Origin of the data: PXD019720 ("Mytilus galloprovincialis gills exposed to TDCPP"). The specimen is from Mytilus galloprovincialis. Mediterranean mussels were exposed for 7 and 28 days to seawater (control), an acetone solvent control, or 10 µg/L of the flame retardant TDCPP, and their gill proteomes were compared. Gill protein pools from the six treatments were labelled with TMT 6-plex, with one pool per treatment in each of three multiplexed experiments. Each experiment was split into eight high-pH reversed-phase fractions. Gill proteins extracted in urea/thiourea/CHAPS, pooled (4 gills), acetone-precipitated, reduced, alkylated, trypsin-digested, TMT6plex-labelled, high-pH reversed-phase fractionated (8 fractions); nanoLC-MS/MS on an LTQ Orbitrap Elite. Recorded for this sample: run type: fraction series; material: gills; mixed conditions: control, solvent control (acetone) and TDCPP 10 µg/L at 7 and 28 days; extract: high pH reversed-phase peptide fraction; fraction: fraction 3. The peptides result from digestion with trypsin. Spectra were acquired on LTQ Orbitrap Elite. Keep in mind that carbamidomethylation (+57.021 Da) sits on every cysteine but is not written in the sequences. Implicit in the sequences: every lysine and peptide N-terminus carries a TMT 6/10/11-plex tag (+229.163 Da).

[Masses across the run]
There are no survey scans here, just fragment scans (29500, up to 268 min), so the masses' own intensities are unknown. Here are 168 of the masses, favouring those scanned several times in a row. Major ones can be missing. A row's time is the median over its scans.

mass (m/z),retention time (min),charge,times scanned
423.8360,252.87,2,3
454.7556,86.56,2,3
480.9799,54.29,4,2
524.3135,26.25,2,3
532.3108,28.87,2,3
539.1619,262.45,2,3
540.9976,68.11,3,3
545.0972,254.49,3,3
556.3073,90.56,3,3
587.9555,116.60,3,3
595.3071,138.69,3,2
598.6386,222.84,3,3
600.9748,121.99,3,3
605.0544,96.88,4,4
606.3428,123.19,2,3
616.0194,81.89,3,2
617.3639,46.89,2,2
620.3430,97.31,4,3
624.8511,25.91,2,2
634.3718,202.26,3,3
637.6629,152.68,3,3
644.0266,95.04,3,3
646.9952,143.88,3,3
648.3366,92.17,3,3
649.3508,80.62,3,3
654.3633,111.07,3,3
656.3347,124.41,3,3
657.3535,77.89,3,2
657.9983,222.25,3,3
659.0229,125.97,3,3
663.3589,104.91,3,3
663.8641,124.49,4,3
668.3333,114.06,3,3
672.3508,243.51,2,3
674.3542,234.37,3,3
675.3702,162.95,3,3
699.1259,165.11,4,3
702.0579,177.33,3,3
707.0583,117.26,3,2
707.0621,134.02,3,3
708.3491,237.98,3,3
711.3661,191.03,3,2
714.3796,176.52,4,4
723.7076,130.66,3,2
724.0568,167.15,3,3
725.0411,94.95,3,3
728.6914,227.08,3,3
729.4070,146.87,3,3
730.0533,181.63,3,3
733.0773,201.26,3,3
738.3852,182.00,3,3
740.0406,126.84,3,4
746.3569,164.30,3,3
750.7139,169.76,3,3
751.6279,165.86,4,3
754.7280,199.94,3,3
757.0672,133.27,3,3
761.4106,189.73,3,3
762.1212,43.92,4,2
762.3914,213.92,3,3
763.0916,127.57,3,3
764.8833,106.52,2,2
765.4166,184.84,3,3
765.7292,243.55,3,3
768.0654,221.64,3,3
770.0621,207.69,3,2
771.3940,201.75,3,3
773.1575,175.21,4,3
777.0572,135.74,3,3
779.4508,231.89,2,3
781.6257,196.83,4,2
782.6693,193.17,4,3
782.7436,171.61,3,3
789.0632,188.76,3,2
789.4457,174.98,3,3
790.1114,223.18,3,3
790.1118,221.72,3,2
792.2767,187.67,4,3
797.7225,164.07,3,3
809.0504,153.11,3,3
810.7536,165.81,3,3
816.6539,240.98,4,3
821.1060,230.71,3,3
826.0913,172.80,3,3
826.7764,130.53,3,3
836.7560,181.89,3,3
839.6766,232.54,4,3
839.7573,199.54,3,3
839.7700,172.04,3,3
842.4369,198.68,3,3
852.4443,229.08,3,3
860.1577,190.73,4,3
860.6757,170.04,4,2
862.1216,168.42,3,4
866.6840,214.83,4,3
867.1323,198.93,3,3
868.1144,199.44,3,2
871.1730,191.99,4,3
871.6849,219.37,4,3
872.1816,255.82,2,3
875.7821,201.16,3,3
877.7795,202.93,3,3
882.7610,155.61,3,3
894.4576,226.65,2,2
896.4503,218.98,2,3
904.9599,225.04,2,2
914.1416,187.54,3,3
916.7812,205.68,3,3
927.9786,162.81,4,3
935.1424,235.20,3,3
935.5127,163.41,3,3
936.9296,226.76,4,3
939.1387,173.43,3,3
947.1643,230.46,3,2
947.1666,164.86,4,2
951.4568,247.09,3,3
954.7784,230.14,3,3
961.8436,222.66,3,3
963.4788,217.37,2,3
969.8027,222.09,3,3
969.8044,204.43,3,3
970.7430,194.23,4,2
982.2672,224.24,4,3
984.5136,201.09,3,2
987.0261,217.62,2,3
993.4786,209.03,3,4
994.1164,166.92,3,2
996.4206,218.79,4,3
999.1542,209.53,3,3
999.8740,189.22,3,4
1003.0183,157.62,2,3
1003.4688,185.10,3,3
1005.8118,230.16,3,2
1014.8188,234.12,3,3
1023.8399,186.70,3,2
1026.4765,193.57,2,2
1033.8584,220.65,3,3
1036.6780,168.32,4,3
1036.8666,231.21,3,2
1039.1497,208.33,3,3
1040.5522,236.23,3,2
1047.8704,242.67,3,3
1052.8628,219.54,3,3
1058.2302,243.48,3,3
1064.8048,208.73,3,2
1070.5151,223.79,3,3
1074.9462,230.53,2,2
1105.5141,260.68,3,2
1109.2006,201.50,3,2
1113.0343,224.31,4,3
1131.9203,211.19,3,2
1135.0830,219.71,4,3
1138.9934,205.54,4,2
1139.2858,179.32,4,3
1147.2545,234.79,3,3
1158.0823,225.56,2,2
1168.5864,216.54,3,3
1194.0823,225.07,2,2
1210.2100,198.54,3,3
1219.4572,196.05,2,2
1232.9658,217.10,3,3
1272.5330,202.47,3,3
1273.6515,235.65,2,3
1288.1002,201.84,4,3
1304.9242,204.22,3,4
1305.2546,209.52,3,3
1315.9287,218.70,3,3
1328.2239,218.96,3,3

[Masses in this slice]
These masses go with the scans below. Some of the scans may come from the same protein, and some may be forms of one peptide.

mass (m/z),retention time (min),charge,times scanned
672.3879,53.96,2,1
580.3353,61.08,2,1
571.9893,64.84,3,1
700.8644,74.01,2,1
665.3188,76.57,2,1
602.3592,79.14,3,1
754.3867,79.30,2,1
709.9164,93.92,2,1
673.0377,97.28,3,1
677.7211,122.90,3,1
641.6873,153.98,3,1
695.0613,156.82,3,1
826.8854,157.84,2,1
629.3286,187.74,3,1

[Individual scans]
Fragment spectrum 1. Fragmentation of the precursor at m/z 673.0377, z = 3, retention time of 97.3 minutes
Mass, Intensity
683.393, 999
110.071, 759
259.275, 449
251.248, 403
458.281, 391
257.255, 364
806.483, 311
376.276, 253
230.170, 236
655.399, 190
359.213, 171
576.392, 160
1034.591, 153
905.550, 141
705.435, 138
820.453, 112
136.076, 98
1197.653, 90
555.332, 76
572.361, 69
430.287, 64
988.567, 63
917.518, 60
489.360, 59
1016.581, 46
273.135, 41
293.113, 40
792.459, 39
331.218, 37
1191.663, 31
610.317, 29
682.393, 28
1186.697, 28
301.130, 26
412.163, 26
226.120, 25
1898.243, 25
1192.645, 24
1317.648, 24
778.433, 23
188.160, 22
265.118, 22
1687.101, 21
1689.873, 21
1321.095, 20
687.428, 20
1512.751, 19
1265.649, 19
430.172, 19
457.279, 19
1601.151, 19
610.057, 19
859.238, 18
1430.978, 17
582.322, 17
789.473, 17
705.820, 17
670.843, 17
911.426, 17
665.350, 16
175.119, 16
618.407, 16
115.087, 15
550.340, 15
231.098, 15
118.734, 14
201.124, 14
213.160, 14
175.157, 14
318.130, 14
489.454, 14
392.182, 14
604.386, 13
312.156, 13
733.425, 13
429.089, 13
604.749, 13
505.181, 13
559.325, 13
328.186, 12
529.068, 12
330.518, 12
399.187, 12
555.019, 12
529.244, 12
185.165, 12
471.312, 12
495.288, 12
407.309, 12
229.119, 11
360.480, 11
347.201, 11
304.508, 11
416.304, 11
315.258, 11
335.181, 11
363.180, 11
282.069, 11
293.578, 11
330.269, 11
Top candidate: EVPQHYEVTESIK 99%
Ions assigned:
683.393,b4
110.071,imm H
458.281,b2
806.483,y5
376.276,y1
230.170,cleaved tag
655.399,a4
359.213,b1
576.392,y3
1034.591,y7
905.550,y6
705.435,y4
820.453,b5
136.076,imm Y
1197.653,y8
555.332,b3
430.287,a2
489.360,y2
1016.581,y7-H2O
273.135,internal-HY-CO
293.113,internal-YE
792.459,a5
331.218,a1
301.130,internal-HY
412.163,internal-HYE-H2O
226.120,internal-PQ
265.118,internal-YE-CO
687.428,y4-H2O
430.172,internal-HYE
231.098,internal-TE
201.124,internal-VT
318.130,internal-TES
392.182,internal-YEV
529.244,internal-HYEV
229.119,internal-EV
363.180,internal-PQH

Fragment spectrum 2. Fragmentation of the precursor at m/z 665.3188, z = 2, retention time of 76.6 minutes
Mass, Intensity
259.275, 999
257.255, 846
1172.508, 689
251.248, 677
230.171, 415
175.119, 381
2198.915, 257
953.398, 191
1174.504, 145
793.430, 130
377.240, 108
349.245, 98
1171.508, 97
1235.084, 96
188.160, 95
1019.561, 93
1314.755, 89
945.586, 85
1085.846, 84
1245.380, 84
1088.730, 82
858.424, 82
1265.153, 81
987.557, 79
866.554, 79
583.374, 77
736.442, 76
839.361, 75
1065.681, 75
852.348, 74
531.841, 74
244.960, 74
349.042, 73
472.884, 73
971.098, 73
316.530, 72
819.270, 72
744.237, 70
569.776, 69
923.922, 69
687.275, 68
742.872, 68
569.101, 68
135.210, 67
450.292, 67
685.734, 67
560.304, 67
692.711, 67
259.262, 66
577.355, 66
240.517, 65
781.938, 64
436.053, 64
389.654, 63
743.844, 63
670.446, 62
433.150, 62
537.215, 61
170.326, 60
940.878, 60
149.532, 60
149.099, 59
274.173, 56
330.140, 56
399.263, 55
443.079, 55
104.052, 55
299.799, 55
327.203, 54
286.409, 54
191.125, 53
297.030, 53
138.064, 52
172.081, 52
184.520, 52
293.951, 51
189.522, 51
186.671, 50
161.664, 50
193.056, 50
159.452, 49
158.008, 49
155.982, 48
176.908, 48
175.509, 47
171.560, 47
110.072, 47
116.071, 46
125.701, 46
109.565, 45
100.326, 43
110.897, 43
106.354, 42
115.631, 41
Top candidate: FTVSESCDR 90%
Ions assigned:
230.171,cleaved tag
175.119,y1
953.398,y8
793.430,b5
377.240,b1
349.245,a1
852.348,y7
450.292,a2
577.355,b3
433.150,y3-NH3
537.215,y4

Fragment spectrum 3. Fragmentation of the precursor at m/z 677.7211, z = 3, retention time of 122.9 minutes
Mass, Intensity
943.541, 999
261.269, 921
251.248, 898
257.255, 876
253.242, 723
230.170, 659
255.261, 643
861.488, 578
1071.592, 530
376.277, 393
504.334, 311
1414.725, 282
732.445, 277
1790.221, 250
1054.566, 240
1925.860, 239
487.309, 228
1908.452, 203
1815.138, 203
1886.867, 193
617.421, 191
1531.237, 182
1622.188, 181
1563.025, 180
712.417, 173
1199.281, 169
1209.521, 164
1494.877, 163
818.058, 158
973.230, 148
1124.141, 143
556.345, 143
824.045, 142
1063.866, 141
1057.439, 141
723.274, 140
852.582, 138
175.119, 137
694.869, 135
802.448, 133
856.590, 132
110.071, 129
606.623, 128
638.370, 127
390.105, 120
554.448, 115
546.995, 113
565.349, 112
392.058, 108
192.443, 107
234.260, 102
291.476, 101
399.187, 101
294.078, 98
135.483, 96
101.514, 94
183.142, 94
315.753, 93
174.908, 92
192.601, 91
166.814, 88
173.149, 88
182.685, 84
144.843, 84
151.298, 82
Top candidate: IRETVDQVEDLQK 99%
Ions assigned:
943.541,b6
230.170,cleaved tag
861.488,y5
1071.592,b7
376.277,y1
504.334,y2
1414.725,b10
732.445,y4
1054.566,b7-NH3
487.309,y2-NH3
617.421,y3
712.417,b4-NH3

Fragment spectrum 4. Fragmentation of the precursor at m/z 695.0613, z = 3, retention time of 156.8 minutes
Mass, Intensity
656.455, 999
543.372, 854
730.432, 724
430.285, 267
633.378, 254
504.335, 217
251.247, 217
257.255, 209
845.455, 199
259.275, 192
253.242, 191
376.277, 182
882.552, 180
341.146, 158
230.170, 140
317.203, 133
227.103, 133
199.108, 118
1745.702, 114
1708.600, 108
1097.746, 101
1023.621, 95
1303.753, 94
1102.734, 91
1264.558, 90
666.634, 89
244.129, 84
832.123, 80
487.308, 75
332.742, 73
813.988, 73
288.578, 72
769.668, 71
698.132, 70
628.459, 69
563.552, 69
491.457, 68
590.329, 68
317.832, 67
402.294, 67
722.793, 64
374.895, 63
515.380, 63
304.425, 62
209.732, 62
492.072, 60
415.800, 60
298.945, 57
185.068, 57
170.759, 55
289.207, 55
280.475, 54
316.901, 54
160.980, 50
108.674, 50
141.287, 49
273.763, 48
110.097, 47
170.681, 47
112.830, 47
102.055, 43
Top candidate: SLIIPENLEDPEQK 99%
Ions assigned:
656.455,b4
543.372,b3
730.432,y4
430.285,b2
633.378,y3
504.335,y2
845.455,y5
376.277,y1
882.552,b6
341.146,internal-PEN
230.170,cleaved tag
317.203,b1
227.103,internal-PE
199.108,internal-PE-CO
487.308,y2-NH3
628.459,a4
402.294,a2
515.380,a3
289.207,a1
102.055,imm E

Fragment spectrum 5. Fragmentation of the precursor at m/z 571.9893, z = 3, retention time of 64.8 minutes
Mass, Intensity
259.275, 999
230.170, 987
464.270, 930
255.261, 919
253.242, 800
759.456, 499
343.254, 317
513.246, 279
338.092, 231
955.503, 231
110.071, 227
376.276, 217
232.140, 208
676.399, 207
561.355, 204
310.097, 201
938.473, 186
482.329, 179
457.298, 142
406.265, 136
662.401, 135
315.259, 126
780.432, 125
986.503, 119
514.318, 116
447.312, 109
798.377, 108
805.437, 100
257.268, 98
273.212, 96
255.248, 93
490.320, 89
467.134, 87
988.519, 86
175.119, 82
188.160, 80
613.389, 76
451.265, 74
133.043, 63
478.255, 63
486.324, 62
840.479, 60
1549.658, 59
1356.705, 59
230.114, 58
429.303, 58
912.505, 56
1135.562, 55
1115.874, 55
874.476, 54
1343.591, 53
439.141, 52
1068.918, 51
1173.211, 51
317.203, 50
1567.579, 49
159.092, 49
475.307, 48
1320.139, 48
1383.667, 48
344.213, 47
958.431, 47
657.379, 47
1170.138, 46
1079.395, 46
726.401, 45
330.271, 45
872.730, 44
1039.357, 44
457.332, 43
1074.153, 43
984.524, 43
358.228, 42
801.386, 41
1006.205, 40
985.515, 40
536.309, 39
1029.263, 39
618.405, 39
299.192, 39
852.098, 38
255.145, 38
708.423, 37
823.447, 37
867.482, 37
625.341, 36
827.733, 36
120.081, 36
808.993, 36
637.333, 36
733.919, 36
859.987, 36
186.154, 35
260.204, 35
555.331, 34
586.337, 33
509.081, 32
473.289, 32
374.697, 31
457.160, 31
Top candidate: IRPEDDPTNAK 99%
Ions assigned:
230.170,cleaved tag
759.456,y5
343.254,b1
955.503,b6
376.276,y1
561.355,y3
938.473,b6-NH3
482.329,b2-NH3
662.401,y4
315.259,a1
447.312,y2
478.255,b6 2+
840.479,b5
429.303,y2-H2O
874.476,y6
708.423,b4-NH3
823.447,b5-NH3

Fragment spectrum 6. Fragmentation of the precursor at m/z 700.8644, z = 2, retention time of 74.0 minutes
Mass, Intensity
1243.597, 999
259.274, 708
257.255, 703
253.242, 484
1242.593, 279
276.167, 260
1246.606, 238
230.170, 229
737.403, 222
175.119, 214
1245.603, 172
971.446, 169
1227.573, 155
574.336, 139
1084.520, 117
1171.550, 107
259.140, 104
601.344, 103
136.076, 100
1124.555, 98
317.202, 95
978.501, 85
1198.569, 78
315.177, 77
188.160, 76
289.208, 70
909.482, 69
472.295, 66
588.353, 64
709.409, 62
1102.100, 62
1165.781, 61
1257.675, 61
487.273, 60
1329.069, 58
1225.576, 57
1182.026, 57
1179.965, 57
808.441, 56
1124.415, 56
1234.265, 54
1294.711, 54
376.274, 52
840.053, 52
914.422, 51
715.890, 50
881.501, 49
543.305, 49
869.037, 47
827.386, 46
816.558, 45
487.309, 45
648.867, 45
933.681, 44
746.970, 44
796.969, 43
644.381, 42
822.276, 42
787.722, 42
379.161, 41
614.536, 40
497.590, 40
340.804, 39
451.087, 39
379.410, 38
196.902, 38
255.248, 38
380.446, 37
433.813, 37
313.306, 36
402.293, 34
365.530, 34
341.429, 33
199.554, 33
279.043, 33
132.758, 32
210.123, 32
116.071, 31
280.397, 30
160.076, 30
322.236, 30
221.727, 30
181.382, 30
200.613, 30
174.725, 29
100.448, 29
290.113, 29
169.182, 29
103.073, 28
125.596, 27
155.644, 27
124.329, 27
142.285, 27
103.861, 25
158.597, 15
Top candidate: SLGSYATSETR 99%
Ions assigned:
276.167,y2
230.170,cleaved tag
737.403,b5
175.119,y1
971.446,y9
574.336,b4
1084.520,y10
259.140,y2-NH3
136.076,imm Y
317.202,b1
978.501,b8-H2O
289.208,a1
909.482,b7
709.409,a5
808.441,b6
914.422,y8
827.386,y7
487.309,b3
379.161,internal-GSYA
402.293,a2

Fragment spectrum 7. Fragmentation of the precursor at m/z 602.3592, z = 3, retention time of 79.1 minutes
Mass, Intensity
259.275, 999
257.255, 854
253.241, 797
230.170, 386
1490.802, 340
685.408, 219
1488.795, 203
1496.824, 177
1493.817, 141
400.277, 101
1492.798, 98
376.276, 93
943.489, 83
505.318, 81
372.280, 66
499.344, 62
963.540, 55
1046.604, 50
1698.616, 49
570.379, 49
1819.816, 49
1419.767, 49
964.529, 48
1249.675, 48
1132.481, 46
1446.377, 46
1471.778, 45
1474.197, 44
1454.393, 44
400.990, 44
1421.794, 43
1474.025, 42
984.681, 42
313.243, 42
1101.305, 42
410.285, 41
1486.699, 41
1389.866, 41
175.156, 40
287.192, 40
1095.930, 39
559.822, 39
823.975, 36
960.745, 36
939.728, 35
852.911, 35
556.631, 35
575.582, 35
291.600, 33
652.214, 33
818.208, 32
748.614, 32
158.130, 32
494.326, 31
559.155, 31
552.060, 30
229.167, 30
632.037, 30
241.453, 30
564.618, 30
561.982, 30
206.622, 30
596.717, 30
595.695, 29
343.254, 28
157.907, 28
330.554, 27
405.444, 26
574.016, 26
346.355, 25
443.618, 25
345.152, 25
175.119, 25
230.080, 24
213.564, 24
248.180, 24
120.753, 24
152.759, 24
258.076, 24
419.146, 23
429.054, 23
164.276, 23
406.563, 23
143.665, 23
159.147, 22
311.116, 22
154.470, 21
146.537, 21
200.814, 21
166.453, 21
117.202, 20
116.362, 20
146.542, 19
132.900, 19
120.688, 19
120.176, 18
Top candidate: GLVADEEKEK 90%
Ions assigned:
230.170,cleaved tag
685.408,b5
400.277,b2
376.276,y1
943.489,b7
505.318,y2
372.280,a2
499.344,b3
570.379,b4
287.192,b1

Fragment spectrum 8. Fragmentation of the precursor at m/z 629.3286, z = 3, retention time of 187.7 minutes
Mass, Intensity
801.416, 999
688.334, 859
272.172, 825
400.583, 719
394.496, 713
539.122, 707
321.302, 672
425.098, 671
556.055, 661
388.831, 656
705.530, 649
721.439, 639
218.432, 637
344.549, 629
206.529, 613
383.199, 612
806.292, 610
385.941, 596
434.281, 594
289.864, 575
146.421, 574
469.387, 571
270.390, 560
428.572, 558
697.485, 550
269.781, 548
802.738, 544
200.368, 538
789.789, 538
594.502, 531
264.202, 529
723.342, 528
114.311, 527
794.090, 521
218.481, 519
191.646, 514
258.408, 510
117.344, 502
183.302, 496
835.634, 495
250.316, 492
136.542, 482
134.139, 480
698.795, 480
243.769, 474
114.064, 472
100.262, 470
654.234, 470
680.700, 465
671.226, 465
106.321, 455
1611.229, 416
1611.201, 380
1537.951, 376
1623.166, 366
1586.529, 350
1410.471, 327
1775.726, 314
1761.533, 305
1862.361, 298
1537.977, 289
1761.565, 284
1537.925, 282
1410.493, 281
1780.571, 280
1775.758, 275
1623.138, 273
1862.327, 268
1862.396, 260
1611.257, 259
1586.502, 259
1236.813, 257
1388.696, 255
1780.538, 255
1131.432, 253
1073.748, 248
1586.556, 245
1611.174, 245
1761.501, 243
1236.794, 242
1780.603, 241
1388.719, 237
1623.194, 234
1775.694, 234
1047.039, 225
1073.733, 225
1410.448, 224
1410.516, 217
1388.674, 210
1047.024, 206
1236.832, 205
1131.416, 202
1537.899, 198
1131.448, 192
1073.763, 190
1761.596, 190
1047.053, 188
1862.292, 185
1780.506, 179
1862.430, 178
Top candidate: unidentified

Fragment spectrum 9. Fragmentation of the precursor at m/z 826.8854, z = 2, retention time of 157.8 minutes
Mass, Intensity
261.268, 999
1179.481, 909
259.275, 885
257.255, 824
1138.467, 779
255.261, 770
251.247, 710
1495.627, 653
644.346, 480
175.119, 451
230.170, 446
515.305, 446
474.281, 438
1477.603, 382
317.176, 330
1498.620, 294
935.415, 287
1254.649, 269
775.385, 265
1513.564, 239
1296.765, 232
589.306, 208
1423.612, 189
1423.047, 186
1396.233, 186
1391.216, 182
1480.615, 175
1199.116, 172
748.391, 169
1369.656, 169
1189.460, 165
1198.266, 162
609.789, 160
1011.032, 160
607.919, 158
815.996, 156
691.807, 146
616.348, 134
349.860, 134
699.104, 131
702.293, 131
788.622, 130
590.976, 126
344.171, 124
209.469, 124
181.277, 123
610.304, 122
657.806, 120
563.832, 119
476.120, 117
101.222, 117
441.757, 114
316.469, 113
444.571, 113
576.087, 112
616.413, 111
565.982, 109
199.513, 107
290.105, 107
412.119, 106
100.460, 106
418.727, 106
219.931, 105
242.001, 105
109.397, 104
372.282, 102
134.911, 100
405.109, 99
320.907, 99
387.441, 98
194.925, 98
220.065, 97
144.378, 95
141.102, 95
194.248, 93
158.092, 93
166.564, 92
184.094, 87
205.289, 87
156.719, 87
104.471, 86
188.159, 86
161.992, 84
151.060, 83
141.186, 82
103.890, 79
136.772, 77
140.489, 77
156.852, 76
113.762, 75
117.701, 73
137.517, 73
Top candidate: GLDEMCEDLWR 99%
Ions assigned:
1179.481,b8
1138.467,y8
644.346,b4
175.119,y1
230.170,cleaved tag
515.305,b3
474.281,y3
935.415,b6
775.385,b5
589.306,y4
616.348,a4
344.171,y2-NH3
372.282,a2
405.109,internal-CED
158.092,y1-NH3

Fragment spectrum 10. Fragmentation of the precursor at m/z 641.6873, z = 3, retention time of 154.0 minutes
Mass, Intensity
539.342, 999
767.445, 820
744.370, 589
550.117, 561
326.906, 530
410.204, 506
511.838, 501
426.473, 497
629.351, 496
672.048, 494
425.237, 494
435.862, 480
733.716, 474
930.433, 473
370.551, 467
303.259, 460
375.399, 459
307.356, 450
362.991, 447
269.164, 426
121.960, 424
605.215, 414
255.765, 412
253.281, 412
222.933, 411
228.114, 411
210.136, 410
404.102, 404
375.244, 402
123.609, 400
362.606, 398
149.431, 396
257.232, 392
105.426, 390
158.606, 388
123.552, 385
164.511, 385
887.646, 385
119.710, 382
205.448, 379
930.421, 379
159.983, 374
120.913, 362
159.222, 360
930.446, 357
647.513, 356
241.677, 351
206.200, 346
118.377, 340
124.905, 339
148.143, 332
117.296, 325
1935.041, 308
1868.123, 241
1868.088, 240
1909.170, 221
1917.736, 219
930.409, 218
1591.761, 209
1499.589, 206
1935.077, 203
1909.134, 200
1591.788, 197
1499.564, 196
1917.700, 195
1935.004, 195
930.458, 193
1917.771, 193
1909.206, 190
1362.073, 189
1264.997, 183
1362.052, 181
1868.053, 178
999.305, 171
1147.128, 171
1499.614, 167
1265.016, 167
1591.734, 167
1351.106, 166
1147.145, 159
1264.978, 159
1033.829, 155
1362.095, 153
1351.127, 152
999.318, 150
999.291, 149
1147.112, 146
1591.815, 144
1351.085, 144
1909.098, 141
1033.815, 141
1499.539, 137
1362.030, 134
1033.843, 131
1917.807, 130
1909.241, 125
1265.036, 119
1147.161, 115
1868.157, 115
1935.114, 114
Top candidate: EVGGGDADILIDYK 90%
Ions assigned:
539.342,y2
767.445,y4
744.370,b6
629.351,b5
930.433,b8

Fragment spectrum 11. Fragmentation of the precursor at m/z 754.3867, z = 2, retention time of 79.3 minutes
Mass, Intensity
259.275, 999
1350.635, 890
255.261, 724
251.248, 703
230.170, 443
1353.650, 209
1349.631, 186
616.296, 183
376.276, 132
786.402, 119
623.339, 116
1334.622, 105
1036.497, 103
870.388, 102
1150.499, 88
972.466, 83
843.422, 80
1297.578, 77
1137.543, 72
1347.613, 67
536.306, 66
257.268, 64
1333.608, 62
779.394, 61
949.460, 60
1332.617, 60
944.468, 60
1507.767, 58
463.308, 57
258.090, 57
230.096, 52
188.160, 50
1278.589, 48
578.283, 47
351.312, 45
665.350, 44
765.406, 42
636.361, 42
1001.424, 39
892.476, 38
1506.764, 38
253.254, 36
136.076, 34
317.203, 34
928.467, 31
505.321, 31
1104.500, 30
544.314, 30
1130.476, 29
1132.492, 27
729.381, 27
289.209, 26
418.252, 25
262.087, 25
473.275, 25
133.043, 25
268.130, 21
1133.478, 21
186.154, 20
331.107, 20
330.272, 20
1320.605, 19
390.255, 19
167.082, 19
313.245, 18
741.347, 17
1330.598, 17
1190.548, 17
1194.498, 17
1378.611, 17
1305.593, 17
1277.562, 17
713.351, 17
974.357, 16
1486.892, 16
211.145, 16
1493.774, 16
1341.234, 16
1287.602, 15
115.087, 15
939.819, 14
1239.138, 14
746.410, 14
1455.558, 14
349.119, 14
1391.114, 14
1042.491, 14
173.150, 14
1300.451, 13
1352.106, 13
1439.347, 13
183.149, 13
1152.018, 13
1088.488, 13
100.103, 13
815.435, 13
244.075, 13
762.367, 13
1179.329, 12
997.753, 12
Top candidate: unassigned

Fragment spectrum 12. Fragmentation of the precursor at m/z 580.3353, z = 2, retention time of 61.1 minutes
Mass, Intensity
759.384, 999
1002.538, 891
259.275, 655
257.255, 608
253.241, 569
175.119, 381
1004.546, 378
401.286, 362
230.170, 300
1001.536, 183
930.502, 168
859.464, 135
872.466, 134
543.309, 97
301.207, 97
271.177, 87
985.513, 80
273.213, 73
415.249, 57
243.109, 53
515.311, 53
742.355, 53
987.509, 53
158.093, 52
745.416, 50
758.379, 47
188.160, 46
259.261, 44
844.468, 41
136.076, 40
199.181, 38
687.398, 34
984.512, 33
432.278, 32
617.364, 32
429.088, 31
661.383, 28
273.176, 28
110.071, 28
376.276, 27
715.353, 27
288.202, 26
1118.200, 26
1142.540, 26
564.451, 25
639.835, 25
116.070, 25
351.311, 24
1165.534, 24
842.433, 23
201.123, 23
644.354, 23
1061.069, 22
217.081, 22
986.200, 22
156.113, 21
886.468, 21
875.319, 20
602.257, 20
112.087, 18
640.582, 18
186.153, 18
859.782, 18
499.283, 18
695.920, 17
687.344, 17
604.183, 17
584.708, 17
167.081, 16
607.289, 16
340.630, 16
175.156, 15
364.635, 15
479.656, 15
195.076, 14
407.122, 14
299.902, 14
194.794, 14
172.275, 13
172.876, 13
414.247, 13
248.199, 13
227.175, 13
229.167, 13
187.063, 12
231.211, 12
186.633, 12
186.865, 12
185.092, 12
Top candidate: ANQTDIIR 99%
Ions assigned:
759.384,b5
175.119,y1
401.286,y3
230.170,cleaved tag
859.464,y7
872.466,b6
543.309,b3
301.207,b1
271.177,y2-NH3
273.213,a1
415.249,b2
515.311,a3
742.355,b5-NH3
158.093,y1-NH3
745.416,y6
844.468,a6
617.364,y5
288.202,y2
842.433,y7-NH3
644.354,b4
112.087,imm R-NH3
499.283,y4-NH3

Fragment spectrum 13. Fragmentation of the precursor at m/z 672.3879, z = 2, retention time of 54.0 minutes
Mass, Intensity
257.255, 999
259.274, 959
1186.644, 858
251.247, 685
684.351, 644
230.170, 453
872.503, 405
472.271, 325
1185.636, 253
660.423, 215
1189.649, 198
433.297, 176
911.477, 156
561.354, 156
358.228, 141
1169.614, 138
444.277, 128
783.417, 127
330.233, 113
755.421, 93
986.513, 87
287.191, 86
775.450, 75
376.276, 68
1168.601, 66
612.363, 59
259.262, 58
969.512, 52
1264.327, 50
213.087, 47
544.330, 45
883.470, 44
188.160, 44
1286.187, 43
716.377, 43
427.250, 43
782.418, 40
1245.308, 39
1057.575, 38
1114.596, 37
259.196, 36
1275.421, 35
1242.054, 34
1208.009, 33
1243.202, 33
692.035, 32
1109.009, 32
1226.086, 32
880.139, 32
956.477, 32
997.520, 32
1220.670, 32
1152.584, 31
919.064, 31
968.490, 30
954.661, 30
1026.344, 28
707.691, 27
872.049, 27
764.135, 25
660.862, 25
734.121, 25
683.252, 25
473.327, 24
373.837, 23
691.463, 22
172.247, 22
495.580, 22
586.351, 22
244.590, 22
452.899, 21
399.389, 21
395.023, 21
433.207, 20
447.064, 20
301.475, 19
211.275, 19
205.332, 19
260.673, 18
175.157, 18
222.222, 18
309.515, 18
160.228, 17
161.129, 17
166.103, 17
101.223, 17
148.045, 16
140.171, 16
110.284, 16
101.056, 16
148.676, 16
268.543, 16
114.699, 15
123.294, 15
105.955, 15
Top candidate: GANPDVQGK 99%
Ions assigned:
684.351,b5
230.170,cleaved tag
872.503,y6
472.271,b3
660.423,y4
433.297,y2
911.477,b7
561.354,y3
358.228,b2
444.277,a3
783.417,b6
330.233,a2
755.421,a6
287.191,b1
775.450,y5
376.276,y1
969.512,y7-NH3
544.330,y3-NH3
1057.575,y8
259.196,a1
968.490,b8

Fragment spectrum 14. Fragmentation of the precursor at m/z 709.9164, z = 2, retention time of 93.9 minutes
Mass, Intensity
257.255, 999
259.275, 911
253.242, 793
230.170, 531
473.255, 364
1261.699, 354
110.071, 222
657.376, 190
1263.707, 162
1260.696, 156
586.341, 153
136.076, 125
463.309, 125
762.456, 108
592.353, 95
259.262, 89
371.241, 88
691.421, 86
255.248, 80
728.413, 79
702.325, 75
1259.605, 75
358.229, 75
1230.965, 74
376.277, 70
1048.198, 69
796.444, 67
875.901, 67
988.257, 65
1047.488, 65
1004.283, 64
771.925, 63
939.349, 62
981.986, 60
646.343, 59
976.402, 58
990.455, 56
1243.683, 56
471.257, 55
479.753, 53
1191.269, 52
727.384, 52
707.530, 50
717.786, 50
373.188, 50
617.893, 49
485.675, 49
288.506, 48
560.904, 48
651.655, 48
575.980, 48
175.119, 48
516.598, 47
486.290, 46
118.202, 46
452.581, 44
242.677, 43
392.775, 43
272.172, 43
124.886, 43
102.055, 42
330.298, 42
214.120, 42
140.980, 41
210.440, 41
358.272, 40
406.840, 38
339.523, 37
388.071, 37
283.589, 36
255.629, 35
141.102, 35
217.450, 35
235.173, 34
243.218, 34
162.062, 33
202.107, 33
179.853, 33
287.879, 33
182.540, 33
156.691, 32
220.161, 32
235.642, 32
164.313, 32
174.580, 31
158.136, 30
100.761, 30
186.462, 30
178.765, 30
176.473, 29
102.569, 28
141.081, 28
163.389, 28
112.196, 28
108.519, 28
Top candidate: QDLAAVESK 90%
Ions assigned:
230.170,cleaved tag
473.255,b2
657.376,b4
586.341,b3
463.309,y2
762.456,y5
592.353,y3
691.421,y4
728.413,b5
358.229,b1
376.277,y1
102.055,imm E

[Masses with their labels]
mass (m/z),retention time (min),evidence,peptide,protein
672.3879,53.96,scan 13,GANPDVQGK,Ankyrin (A0A8B6H9A3)
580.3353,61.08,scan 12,ANQTDIIR,Ankyrin (A0A8B6H9A3)
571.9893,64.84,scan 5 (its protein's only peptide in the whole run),IRPEDDPTNAK,"Glutamate receptor, ionotropic, invertebrate (A0A8B6G384) (rests on one peptide)"
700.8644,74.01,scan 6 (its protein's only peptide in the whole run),SLGSYATSETR,EGF-like domain-containing protein (A0A8B6FPC9) (rests on one peptide)
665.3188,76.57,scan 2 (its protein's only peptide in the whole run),FTVSESCDR,Groucho/TLE N-terminal Q-rich domain-containing protein (A0A8B6DXJ8) (rests on one peptide)
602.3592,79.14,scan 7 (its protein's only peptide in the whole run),GLVADEEKEK,Splicing factor 3A subunit 1 (A0A8B6DE93) (rests on one peptide)
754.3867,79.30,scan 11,no label,-
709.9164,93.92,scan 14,QDLAAVESK,"Dynein heavy chain 1, cytosolic (A0A8B6BRE7)"
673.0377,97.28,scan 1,EVPQHYEVTESIK,Sperm-associated antigen 17 (A0A8B6EU46)
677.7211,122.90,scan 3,IRETVDQVEDLQK,"Dynein heavy chain 1, cytosolic (A0A8B6BRE7)"
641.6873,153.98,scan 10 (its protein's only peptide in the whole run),EVGGGDADILIDYK,Peptidase metallopeptidase domain-containing protein (A0A8B6D8S4) (rests on one peptide)
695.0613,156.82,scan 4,SLIIPENLEDPEQK,Sperm-associated antigen 17 (A0A8B6EU46)
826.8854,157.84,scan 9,GLDEMCEDLWR,UDP-glucose 4-epimerase (A0A8B6EYS4)
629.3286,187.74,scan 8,no label,-

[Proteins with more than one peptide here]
- Scans 1 and 4: 2 peptides of Sperm-associated antigen 17 (MGAL_10B059837, A0A8B6EU46). These scans cover residues 92-104 and 311-324 of its 2310 residues.
- Scans 3 and 14: 2 peptides of Dynein heavy chain 1, cytosolic (MGAL_10B028898, A0A8B6BRE7). These scans cover residues 1300-1312 and 1555-1563 of its 2755 residues.
- Scans 12 and 13: 2 peptides of Ankyrin (MGAL_10B052103, A0A8B6H9A3). These scans cover residues 432-439 and 544-552 of its 1193 residues.